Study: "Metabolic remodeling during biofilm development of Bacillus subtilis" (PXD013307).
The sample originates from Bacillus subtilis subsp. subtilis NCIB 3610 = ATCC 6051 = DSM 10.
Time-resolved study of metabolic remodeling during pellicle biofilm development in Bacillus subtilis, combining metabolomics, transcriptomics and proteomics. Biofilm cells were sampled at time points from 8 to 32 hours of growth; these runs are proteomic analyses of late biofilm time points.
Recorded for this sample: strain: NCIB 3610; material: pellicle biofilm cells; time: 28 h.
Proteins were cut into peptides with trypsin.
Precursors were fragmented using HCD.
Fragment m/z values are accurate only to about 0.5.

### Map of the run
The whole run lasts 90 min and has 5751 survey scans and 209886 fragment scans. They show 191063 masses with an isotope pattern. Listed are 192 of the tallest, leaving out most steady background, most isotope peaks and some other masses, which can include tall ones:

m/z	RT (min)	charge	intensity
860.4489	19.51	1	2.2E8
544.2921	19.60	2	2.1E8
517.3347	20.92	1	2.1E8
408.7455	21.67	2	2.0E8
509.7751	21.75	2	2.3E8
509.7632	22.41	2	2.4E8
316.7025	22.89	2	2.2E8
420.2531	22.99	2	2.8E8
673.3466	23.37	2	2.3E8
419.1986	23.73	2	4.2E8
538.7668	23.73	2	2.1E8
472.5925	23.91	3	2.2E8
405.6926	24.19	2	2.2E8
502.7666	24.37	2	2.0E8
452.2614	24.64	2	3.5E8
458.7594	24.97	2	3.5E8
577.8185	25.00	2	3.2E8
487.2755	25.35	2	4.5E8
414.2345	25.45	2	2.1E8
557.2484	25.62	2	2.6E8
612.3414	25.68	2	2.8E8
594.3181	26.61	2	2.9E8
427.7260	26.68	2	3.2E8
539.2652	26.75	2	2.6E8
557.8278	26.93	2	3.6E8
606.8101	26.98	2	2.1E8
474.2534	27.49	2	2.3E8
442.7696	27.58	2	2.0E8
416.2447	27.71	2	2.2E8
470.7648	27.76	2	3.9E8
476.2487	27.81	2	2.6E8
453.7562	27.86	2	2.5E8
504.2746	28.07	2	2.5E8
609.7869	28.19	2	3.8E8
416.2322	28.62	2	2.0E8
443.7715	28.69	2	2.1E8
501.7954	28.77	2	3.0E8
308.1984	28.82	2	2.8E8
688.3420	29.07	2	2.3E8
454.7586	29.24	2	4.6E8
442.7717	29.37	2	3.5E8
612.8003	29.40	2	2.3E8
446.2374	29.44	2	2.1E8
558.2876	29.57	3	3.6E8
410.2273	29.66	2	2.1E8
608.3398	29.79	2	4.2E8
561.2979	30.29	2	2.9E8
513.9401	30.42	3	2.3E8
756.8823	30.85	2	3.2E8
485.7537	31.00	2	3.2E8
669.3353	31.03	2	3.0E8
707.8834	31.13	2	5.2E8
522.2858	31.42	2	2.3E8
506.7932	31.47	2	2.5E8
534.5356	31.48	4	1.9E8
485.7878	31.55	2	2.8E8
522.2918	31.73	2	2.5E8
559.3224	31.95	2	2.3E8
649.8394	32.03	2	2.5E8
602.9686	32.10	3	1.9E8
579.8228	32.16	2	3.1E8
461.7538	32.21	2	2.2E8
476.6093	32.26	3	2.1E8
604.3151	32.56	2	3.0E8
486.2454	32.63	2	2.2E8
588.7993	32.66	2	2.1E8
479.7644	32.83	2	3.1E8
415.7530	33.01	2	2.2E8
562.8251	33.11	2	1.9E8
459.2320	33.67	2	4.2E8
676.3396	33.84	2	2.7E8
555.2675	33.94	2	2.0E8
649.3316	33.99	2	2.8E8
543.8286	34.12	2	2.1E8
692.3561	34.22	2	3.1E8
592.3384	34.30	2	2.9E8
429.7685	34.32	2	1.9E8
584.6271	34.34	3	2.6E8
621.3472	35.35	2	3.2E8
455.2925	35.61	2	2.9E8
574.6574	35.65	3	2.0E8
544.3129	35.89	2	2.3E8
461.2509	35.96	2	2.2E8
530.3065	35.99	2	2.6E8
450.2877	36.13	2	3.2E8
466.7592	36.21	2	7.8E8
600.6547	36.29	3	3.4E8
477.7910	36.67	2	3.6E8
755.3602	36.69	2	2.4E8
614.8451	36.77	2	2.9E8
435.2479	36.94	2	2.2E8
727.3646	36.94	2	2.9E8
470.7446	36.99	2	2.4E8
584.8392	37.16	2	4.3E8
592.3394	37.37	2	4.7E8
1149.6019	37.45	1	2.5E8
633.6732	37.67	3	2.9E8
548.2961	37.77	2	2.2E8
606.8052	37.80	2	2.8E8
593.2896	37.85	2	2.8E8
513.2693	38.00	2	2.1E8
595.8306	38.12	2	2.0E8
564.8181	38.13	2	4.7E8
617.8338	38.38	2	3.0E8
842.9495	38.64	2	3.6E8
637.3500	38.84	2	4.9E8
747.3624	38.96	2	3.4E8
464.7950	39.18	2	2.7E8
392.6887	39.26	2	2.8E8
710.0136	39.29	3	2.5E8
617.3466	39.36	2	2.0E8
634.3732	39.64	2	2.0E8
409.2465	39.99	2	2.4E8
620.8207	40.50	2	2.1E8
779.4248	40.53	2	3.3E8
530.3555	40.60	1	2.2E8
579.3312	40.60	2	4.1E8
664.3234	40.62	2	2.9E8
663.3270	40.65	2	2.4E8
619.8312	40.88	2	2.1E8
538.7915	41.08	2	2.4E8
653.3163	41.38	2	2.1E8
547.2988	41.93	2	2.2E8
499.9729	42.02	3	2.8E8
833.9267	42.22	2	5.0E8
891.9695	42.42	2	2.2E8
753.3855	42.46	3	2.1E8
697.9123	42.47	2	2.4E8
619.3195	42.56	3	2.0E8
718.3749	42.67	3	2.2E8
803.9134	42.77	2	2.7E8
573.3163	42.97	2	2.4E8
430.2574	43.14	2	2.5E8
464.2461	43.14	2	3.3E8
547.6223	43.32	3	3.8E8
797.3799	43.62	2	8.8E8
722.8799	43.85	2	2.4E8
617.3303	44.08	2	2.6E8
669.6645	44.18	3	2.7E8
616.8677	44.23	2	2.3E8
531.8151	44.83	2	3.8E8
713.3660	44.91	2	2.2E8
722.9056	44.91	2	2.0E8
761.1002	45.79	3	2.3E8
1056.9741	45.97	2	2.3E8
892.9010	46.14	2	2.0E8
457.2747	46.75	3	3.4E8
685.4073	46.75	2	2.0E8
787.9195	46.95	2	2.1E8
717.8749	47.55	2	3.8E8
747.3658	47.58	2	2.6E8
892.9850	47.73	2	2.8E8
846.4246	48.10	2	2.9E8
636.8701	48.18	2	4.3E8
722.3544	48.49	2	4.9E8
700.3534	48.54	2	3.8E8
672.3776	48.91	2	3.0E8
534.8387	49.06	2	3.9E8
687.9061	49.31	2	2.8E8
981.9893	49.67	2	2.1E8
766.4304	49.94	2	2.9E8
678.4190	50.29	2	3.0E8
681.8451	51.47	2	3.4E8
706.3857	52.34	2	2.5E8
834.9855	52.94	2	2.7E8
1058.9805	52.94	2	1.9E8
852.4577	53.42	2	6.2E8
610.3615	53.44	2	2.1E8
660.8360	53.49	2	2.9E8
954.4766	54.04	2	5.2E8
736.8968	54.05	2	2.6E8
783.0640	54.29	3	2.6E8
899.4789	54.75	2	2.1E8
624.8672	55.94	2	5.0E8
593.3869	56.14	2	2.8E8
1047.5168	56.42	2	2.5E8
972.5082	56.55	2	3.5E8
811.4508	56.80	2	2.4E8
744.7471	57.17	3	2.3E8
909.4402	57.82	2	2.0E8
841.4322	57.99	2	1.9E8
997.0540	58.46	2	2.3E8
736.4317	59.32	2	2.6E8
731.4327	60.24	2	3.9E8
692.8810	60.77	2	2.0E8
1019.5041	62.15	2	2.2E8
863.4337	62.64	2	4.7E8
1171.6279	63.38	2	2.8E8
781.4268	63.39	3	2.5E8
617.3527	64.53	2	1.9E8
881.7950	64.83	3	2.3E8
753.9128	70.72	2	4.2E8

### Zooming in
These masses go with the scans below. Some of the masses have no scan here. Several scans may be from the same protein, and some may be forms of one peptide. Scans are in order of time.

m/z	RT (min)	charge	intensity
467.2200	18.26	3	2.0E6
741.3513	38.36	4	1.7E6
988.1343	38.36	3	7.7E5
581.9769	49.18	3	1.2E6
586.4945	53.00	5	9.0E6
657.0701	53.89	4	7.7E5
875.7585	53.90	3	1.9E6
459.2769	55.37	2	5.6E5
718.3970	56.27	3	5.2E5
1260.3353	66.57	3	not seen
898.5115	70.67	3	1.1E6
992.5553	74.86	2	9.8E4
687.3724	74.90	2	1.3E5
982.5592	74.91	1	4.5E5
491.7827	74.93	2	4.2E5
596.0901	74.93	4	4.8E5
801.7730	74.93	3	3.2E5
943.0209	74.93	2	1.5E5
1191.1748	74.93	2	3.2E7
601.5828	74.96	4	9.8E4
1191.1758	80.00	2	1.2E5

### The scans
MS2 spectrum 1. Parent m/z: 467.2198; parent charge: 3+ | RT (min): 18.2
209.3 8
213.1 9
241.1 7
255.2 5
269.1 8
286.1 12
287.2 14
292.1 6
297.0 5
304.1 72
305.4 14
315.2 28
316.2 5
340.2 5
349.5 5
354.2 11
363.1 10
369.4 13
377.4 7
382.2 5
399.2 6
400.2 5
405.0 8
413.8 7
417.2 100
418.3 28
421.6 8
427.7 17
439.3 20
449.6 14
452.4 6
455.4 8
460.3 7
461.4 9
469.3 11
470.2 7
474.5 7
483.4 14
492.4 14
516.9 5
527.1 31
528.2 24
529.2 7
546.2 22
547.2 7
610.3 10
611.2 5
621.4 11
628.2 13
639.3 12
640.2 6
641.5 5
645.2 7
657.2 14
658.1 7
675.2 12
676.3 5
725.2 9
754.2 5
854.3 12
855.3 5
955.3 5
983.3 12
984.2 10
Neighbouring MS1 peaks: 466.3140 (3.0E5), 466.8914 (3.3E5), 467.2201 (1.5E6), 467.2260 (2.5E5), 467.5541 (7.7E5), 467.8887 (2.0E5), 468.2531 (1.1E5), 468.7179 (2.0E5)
Proposed sequence: GTRPDTN[-17.0265]EEIER, 0.90
Protein: Elongation factor G (fusA, P80868)
Interpreted peaks: 304.1 (y2), 417.2 (y3), 209.3 (y3^2+), 546.2 (y4), 675.2 (y5), 621.4 (y10^2+), 315.2 (b3), 527.1 (b5), 628.2 (b6), 725.2 (b7), 363.1 (b7^2+), 854.3 (b8), 427.7 (b8^2+), 983.3 (b9), 492.4 (b9^2+), 399.2 (y3-18), 657.2 (y5-18), 754.2 (y6-18), 297.0 (b3-18), 610.3 (b6-18), 354.2 (b7-18^2+), 461.4 (parent-18^3+), 418.3 (y3 isotope), 547.2 (y4 isotope), 658.1 (y5-18 isotope), 676.3 (y5 isotope)

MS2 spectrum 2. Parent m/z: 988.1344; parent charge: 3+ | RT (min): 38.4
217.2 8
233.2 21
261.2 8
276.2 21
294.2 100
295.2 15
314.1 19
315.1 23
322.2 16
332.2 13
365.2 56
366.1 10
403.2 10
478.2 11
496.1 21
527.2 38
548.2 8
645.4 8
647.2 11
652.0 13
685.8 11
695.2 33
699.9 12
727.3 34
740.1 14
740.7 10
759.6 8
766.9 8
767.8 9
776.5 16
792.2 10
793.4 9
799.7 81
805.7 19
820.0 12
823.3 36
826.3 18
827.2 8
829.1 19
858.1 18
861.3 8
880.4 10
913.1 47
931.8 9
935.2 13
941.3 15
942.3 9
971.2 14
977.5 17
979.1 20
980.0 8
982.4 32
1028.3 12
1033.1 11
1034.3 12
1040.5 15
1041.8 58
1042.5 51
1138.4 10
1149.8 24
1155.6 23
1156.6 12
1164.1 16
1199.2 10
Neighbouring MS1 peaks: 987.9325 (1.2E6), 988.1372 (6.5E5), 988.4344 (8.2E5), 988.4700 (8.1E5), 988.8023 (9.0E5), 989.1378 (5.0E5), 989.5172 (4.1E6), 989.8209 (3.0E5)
Proposed sequence: GTRPDTNEEIERHSSDEEPFSALAFK, 0.90
Protein: Elongation factor G (fusA, P80868)
Interpreted peaks: 294.2 (y2), 365.2 (y3), 478.2 (y4), 880.4 (y8), 1138.4 (y10), 315.1 (b3), 527.2 (b5), 699.9 (b12^2+), 913.1 (b16^2+), 977.5 (b17^2+), 1041.8 (b18^2+), 695.2 (b18^3+), 727.3 (b19^3+), 1164.1 (b20^2+), 776.5 (b20^3+), 805.7 (b21^3+), 276.2 (y2-18), 548.2 (b10-18^2+), 1033.1 (b18-18^2+), 366.1 (y3 isotope)

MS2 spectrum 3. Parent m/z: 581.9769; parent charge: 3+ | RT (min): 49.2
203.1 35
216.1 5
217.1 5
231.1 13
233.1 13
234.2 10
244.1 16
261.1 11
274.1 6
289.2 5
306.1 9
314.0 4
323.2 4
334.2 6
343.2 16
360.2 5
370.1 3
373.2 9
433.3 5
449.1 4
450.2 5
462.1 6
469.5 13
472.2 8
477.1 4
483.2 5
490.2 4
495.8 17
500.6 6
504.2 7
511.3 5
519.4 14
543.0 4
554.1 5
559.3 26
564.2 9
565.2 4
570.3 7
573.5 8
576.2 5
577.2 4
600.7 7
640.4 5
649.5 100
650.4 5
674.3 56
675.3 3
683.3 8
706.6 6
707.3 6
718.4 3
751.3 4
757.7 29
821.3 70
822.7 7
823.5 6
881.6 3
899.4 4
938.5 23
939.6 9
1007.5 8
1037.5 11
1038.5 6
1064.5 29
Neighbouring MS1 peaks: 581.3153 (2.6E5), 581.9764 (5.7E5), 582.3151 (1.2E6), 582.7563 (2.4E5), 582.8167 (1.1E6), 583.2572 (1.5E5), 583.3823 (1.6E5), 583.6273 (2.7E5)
Proposed sequence: VMTDPYVGK[+70.0419]LTFFR, 0.60
Protein: Elongation factor G (fusA, P80868), if the peptide is right
Interpreted peaks: 570.3 (y4), 683.3 (y5), 881.6 (y6), 938.5 (y7), 1037.5 (y8), 519.4 (y8^2+), 649.5 (y10^2+), 757.7 (y12^2+), 231.1 (b2), 707.3 (b6), 203.1 (a2), 469.5 (y3 or y7^2+), 939.6 (y7 isotope), 1038.5 (y8 isotope)

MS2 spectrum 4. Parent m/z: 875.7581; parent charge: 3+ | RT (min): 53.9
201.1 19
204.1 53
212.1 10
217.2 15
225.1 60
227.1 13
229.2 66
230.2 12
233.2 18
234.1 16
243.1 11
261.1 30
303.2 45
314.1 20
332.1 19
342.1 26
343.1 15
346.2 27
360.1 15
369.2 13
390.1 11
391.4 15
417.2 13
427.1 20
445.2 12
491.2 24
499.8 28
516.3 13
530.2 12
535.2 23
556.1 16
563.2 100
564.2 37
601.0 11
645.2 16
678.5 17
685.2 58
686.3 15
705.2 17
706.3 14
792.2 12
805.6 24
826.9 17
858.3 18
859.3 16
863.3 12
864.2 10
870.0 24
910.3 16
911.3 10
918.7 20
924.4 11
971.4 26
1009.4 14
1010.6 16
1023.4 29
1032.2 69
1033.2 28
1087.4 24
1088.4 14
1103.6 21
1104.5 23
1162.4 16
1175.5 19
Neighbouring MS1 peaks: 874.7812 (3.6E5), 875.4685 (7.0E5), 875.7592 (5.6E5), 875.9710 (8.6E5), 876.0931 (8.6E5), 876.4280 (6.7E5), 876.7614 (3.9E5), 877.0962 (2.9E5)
Proposed sequence: HSSDEEPFSALAFK[+70.0419]VMTDPYVGK, 0.65
Protein: Elongation factor G (fusA, P80868), if the peptide is right
Interpreted peaks: 204.1 (y2), 303.2 (y3), 563.2 (y5), 910.3 (y8), 1009.4 (y9), 805.6 (y14^2+), 225.1 (b2), 427.1 (b4), 556.1 (b5), 685.2 (b6), 1087.4 (b10), 601.0 (b11^2+), 858.3 (b15^2+), 924.4 (b16^2+), 1032.2 (b18^2+), 1162.4 (b20^2+), 870.0 (parent-18^3+), 564.2 (y5 isotope), 686.3 (b6 isotope), 911.3 (y8 isotope), 1088.4 (b10 isotope)

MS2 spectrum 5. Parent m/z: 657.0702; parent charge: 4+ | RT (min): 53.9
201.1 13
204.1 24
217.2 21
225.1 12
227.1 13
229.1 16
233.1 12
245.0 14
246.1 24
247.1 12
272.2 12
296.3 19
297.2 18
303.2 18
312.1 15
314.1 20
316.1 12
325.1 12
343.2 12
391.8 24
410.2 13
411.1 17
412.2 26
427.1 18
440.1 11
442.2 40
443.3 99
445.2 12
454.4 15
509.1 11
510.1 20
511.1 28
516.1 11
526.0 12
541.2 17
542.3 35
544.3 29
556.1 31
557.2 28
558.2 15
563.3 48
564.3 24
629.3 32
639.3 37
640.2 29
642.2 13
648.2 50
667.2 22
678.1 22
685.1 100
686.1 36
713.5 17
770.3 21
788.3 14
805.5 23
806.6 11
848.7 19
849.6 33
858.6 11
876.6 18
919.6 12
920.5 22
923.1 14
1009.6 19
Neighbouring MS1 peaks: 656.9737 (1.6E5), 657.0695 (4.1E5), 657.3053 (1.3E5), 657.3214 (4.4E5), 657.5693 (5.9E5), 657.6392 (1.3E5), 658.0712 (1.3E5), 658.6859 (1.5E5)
Proposed sequence: HSSDEEPFSALAFK[+70.0419]VMTDPYVGK, 0.70
Protein: Elongation factor G (fusA, P80868), if the peptide is right
Interpreted peaks: 204.1 (y2), 303.2 (y3), 563.3 (y5), 678.1 (y11^2+), 713.5 (y12^2+), 770.3 (y13^2+), 805.5 (y14^2+), 225.1 (b2), 312.1 (b3), 427.1 (b4), 556.1 (b5), 685.1 (b6), 343.2 (b6^2+), 391.8 (b7^2+), 544.3 (b10^2+), 858.6 (b15^2+), 667.2 (b6-18), 564.3 (y5 isotope), 686.1 (b6 isotope)

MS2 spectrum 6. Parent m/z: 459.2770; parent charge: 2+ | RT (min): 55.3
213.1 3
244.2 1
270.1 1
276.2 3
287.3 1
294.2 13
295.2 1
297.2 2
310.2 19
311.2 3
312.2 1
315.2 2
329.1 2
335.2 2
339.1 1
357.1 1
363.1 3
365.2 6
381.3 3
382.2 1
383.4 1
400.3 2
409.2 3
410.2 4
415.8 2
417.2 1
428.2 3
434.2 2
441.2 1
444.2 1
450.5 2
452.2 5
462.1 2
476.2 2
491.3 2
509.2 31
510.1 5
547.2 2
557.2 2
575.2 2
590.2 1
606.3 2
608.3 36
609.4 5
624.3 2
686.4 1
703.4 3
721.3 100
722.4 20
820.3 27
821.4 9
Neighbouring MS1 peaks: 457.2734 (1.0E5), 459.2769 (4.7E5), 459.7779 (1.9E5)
Proposed sequence: PVLVGSAFK, 0.99
Protein: Elongation factor G (fusA, P80868)
Interpreted peaks: 294.2 (y2), 365.2 (y3), 452.2 (y4), 509.2 (y5), 608.3 (y6), 721.3 (y7), 820.3 (y8), 310.2 (b3), 409.2 (b4), 434.2 (y4-18), 703.4 (y7-18), 510.1 (y5 isotope), 609.4 (y6 isotope), 722.4 (y7 isotope), 821.4 (y8 isotope)

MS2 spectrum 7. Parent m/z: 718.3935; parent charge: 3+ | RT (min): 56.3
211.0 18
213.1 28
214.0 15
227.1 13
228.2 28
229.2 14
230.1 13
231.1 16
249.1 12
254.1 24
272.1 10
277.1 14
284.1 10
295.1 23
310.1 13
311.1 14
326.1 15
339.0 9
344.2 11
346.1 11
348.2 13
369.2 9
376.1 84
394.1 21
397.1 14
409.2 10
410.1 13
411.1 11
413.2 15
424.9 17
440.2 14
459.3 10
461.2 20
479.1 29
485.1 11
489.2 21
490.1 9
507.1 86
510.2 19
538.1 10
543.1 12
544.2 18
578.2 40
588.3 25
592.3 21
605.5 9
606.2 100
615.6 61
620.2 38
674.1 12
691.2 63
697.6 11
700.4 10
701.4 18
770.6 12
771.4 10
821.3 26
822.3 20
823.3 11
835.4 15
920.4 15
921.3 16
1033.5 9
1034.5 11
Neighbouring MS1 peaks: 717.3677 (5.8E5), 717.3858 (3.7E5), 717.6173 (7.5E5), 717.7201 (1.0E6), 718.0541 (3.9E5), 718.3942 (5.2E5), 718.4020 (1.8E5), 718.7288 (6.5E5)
Proposed sequence: GTLNVEFYPVLVGSAFK[+70.0419]NK, 0.15; alternatively GTLNVEFYPVLVGSAFKNK[+70.0419], 0.15
The fragments leave the site open.
Protein: Elongation factor G (fusA, P80868), if the peptide is right
Interpreted peaks (first sequence): 459.3 (y3), 606.2 (y4), 821.3 (y7), 920.4 (y8), 1033.5 (y9), 615.6 (y11^2+), 770.6 (y13^2+), 272.1 (b3), 254.1 (b3-18), 369.2 (b4-17)

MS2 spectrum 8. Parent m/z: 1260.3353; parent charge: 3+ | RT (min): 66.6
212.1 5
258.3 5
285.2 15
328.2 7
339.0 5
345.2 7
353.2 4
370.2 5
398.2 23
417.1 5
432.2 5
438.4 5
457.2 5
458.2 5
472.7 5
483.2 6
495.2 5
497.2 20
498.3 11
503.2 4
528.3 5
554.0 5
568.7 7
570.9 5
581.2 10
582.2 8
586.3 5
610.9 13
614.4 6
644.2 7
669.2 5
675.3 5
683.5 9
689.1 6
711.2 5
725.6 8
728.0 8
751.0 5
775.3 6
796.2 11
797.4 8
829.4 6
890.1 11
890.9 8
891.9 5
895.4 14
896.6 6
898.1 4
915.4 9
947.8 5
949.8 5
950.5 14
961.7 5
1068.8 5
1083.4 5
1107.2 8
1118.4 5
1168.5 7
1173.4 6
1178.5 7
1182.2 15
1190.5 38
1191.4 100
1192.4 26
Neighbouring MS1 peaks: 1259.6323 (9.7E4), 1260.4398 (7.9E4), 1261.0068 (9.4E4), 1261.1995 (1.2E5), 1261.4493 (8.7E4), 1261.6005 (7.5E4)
Proposed sequence: GVQLVLDAVLDYLPAPTDVAAIKGTRPDTNEEIER, 0.90
Protein: Elongation factor G (fusA, P80868)
Interpreted peaks: 417.1 (y3), 675.3 (y5), 890.1 (y7), 1190.5 (y22^2+), 285.2 (b3), 398.2 (b4), 497.2 (b5), 796.2 (b8), 895.4 (b9), 896.6 (b9 isotope)

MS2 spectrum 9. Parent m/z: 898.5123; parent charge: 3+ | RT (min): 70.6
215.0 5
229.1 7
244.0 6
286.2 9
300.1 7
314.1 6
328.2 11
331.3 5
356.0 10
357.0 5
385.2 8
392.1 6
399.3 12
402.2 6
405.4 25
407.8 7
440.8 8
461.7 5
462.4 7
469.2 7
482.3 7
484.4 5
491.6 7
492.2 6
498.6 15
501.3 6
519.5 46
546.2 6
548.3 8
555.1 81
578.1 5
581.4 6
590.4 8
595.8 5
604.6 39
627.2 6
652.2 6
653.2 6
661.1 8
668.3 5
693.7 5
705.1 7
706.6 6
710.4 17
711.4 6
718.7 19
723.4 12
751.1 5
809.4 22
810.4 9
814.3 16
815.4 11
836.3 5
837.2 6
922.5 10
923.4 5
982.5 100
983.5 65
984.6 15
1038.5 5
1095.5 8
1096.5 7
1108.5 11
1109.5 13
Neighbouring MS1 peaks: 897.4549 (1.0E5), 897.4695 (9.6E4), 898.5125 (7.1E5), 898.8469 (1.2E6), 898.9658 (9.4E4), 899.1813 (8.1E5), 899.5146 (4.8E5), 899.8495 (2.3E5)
Proposed sequence: NK[+70.0419]GVQLVLDAVLDYLPAPTDVAAIK, 0.45
Protein: Elongation factor G (fusA, P80868), if the peptide is right
Interpreted peaks: 331.3 (y3), 402.2 (y4), 501.3 (y5), 814.3 (y8), 982.5 (y10), 1095.5 (y11), 548.3 (y11^2+), 469.2 (b4), 710.4 (b6), 356.0 (b6^2+), 809.4 (b7), 405.4 (b7^2+), 922.5 (b8), 461.7 (b8^2+), 519.5 (b9^2+), 1108.5 (b10), 555.1 (b10^2+), 604.6 (b11^2+), 661.1 (b12^2+), 718.7 (b13^2+), 314.1 (y3-17), 385.2 (y4-17), 711.4 (b6 isotope), 810.4 (b7 isotope), 815.4 (y8 isotope), 923.4 (b8 isotope), 983.5 (y10 isotope)

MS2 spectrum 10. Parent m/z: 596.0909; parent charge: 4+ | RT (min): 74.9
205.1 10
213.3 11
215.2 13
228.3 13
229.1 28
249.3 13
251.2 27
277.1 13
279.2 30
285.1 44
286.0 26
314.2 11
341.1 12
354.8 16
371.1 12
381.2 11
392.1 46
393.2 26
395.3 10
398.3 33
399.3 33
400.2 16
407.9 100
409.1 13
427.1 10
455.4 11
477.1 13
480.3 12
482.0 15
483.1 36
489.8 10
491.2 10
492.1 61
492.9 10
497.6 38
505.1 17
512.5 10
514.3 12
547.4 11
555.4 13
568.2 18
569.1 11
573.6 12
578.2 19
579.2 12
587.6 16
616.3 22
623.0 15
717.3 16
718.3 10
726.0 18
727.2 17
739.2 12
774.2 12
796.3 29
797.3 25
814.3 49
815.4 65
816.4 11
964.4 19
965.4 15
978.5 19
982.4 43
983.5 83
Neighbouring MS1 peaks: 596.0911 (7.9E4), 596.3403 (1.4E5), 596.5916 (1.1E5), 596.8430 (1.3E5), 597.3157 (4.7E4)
Against scan 8, the neutral mass is about 1397.65 Da lighter. Recurring here: that scan's b3, b4 and b8.
Proposed sequence: GVQLVLDAVLDYLPAPTDVAAIK, 0.90
Protein: Elongation factor G (fusA, P80868)
Interpreted peaks: 616.3 (y6), 717.3 (y7), 814.3 (y8), 407.9 (y8^2+), 982.4 (y10), 285.1 (b3), 398.3 (b4), 796.3 (b8), 964.4 (y10-18)

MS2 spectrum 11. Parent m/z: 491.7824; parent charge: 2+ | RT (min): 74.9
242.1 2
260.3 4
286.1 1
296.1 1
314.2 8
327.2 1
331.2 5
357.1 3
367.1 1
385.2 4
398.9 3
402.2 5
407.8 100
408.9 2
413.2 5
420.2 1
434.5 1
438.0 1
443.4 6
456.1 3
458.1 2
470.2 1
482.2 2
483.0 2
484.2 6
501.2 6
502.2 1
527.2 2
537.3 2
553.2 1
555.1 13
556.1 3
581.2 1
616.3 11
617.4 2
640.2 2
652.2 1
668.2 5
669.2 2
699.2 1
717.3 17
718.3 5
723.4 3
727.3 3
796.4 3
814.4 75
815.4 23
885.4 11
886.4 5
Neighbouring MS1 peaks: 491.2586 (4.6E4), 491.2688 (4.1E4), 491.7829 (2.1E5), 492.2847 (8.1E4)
Relative to scan 10, this peptide measures about 1398.78 Da lighter. The two peak together, so the shorter may have broken off the longer in the ion source. Recurring here: scan 10's y6, y7, y8 and y8^2+.
Proposed sequence: PAPTDVAAIK, 0.99
Protein: Elongation factor G (fusA, P80868)
Interpreted peaks: 260.3 (y2), 331.2 (y3), 402.2 (y4), 616.3 (y6), 717.3 (y7), 814.4 (y8), 407.8 (y8^2+), 885.4 (y9), 443.4 (y9^2+), 482.2 (b5), 723.4 (b8), 314.2 (y3-17), 385.2 (y4-17), 796.4 (y8-18), 617.4 (y6 isotope), 718.3 (y7 isotope), 815.4 (y8 isotope), 886.4 (y9 isotope)

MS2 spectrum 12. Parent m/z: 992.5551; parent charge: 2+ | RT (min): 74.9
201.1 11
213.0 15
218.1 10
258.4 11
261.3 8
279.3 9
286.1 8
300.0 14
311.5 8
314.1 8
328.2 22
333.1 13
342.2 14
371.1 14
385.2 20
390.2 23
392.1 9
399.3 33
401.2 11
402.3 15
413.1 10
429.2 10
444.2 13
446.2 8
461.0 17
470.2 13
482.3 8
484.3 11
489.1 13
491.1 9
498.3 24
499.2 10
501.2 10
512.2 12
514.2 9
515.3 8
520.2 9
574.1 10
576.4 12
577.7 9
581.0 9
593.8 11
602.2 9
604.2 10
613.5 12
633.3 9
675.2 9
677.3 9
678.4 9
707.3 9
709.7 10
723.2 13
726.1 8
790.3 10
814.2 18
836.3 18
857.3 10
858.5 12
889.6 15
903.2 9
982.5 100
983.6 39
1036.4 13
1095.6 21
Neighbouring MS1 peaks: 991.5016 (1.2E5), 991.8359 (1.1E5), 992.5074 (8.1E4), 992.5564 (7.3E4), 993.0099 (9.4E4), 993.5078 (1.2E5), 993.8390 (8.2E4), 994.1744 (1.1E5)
Proposed sequence: VLDAVLDYLPAPTDVAAIK, 0.98
Protein: Elongation factor G (fusA, P80868)
Interpreted peaks: 402.3 (y4), 501.2 (y5), 982.5 (y10), 1095.6 (y11), 213.0 (b2), 328.2 (b3), 399.3 (b4), 498.3 (b5), 889.6 (b8), 484.3 (y5-17), 300.0 (a3), 499.2 (b5 isotope)

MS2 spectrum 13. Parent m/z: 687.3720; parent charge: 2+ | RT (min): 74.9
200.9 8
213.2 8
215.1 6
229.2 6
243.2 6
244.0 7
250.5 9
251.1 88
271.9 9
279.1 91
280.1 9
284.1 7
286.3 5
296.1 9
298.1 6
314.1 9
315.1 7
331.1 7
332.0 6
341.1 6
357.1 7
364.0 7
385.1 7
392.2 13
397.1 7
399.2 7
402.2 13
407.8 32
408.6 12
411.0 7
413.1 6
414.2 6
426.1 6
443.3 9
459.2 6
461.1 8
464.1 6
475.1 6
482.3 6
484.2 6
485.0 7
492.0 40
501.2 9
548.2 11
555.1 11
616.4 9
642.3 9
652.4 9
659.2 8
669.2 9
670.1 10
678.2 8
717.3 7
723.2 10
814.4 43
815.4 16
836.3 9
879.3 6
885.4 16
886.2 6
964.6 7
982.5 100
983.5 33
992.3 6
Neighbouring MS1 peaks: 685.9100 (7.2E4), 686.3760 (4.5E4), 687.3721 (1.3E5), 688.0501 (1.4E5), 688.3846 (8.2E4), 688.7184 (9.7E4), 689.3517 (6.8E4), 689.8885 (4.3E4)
Relative to scan 11, this peptide measures about 391.18 Da heavier. The two peak together, so the shorter may have broken off the longer in the ion source. Recurring here: scan 11's y3, y4, y6, y7, y8, y8^2+, y9 and y9^2+.
Proposed sequence: DYLPAPTDVAAIK, 0.99
Protein: Elongation factor G (fusA, P80868)
Interpreted peaks: 331.1 (y3), 402.2 (y4), 501.2 (y5), 616.4 (y6), 717.3 (y7), 814.4 (y8), 407.8 (y8^2+), 885.4 (y9), 443.3 (y9^2+), 982.5 (y10), 492.0 (y10^2+), 548.2 (y11^2+), 279.1 (b2), 392.2 (b3), 314.1 (y3-17), 385.1 (y4-17), 484.2 (y5-17), 251.1 (a2), 364.0 (a3), 461.1 (a4), 815.4 (y8 isotope), 886.2 (y9 isotope), 983.5 (y10 isotope)

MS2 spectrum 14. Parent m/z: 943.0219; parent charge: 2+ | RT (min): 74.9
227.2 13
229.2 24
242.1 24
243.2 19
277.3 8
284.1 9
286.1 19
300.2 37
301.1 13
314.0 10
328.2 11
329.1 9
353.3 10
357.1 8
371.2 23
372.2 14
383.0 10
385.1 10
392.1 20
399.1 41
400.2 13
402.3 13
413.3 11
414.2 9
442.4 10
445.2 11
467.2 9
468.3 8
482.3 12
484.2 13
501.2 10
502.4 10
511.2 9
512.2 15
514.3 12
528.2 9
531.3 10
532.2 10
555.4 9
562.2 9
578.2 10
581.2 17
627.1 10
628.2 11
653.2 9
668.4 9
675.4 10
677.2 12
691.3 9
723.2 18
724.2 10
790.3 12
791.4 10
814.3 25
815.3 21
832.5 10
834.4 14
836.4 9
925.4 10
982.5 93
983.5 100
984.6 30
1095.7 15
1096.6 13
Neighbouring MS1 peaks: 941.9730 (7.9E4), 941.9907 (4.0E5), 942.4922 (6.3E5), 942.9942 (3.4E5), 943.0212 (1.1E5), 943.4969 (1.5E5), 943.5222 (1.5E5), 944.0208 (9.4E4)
Compared with scan 12, this peptide measures about 99.07 Da lighter. The peaks in common include scan 12's y4, y5, y10 and y11. Shifted by that mass: that scan's b3 to 229.2 (b2 here), b4 to 300.2 (b3 here), b5 to 399.1 (b4 here), b8 to 790.3 (b7 here).
Proposed sequence: LDAVLDYLPAPTDVAAIK, 0.99
Protein: Elongation factor G (fusA, P80868)
Interpreted peaks: 402.3 (y4), 501.2 (y5), 814.3 (y8), 982.5 (y10), 1095.7 (y11), 229.2 (b2), 300.2 (b3), 399.1 (b4), 512.2 (b5), 627.1 (b6), 790.3 (b7), 242.1 (y2-18), 371.2 (a4), 400.2 (b4 isotope), 1096.6 (y11 isotope)

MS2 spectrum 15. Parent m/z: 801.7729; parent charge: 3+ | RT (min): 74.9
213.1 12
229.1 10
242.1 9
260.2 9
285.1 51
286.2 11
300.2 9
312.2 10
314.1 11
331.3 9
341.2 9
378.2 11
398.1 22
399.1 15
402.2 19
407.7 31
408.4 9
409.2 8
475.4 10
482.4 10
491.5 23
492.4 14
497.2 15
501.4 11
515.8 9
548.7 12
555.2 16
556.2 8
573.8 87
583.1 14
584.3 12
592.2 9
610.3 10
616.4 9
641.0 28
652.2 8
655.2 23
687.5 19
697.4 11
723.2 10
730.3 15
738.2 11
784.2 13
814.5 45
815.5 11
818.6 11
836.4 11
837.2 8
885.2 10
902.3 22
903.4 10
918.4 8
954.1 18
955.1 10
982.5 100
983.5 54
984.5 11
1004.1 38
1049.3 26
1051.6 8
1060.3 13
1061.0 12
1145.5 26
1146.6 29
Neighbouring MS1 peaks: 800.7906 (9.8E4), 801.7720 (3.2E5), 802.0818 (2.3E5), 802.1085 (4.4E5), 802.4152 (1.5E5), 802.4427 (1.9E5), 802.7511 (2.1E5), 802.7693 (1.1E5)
Against scan 10, this peptide measures about 21.96 Da heavier. Shared peaks include that scan's b3, b4, y6, y8, y8^2+ and y10.
Proposed sequence: GVQLVLDAVLDYLPAPTDVAAIK, carrying a sodium ion in place of a proton (+21.982 Da) at an undetermined site, 0.90
Protein: Elongation factor G (fusA, P80868)
Interpreted peaks: 260.2 (y2), 331.3 (y3), 402.2 (y4), 501.4 (y5), 616.4 (y6), 814.5 (y8), 407.7 (y8^2+), 982.5 (y10), 687.5 (y13^2+), 954.1 (y18^2+), 1060.3 (y20^2+), 285.1 (b3), 398.1 (b4), 497.2 (b5), 610.3 (b6), 1145.5 (b11), 242.1 (y2-18), 815.5 (y8 isotope), 983.5 (y10 isotope)

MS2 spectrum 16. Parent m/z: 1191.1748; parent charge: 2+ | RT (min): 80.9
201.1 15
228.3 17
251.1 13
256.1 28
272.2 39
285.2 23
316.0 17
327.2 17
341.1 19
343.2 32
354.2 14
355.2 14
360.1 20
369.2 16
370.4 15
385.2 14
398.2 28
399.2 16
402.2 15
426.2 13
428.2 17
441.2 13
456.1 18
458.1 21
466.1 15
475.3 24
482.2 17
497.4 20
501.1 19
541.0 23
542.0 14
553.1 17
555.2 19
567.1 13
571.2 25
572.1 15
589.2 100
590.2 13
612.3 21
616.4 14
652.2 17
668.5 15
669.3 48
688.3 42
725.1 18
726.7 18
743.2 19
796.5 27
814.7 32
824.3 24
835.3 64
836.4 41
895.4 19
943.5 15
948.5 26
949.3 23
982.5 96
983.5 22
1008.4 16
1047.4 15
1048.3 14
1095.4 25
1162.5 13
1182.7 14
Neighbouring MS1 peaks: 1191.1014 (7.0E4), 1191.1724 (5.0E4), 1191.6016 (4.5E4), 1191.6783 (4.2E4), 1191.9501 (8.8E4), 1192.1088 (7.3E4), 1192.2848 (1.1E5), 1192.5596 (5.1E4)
The same neutral mass as scan 10, in a different charge state, but 6 min later. The peaks in common include that scan's b3, b4, b8, y6, y8 and y10.
Proposed sequence: GVQLVLDAVLDYLPAPTDVAAIK, 0.99
Protein: Elongation factor G (fusA, P80868)
Interpreted peaks: 402.2 (y4), 616.4 (y6), 814.7 (y8), 982.5 (y10), 285.2 (b3), 398.2 (b4), 497.4 (b5), 796.5 (b8), 895.4 (b9), 983.5 (y10 isotope)

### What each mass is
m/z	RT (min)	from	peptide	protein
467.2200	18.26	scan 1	GTRPDTN[-17.0265]EEIER	fusA
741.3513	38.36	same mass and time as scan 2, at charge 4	GTRPDTNEEIERHSSDEEPFSALAFK	fusA
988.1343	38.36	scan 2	GTRPDTNEEIERHSSDEEPFSALAFK	fusA
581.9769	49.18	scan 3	VMTDPYVGK[+70.0419]LTFFR (uncertain)	fusA, if the peptide is right
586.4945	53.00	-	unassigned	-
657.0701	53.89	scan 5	HSSDEEPFSALAFK[+70.0419]VMTDPYVGK (uncertain)	fusA, if the peptide is right
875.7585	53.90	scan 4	HSSDEEPFSALAFK[+70.0419]VMTDPYVGK (uncertain)	fusA, if the peptide is right
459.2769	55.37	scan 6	PVLVGSAFK	fusA
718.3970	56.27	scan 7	GTLNVEFYPVLVGSAFK[+70.0419]NK (only a guess)	fusA, if the peptide is right
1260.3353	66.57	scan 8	GVQLVLDAVLDYLPAPTDVAAIKGTRPDTNEEIER	fusA
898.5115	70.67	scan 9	NK[+70.0419]GVQLVLDAVLDYLPAPTDVAAIK (only a guess)	fusA, if the peptide is right
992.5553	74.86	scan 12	VLDAVLDYLPAPTDVAAIK	fusA
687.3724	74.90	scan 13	DYLPAPTDVAAIK	fusA
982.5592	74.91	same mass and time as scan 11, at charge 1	PAPTDVAAIK	fusA
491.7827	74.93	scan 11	PAPTDVAAIK	fusA
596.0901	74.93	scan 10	GVQLVLDAVLDYLPAPTDVAAIK	fusA
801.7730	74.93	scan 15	GVQLVLDAVLDYLPAPTDVAAIK, carrying a sodium ion in place of a proton (+21.982 Da) at an undetermined site	fusA
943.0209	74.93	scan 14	LDAVLDYLPAPTDVAAIK	fusA
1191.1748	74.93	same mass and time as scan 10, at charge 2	GVQLVLDAVLDYLPAPTDVAAIK	fusA
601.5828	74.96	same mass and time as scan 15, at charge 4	GVQLVLDAVLDYLPAPTDVAAIK with a sodium ion in place of a proton (+21.982 Da); the site is not settled	fusA
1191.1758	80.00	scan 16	GVQLVLDAVLDYLPAPTDVAAIK	fusA

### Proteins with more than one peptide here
- Scans 1, 2, 6, 8, 10, 11, 12, 13, 14, 15 and 16: 9 peptides of Elongation factor G (fusA, P80868). These scans cover residues 255-263 and 266-314 of its 692 residues. Scans 3, 4, 5, 7 and 9 may belong here too.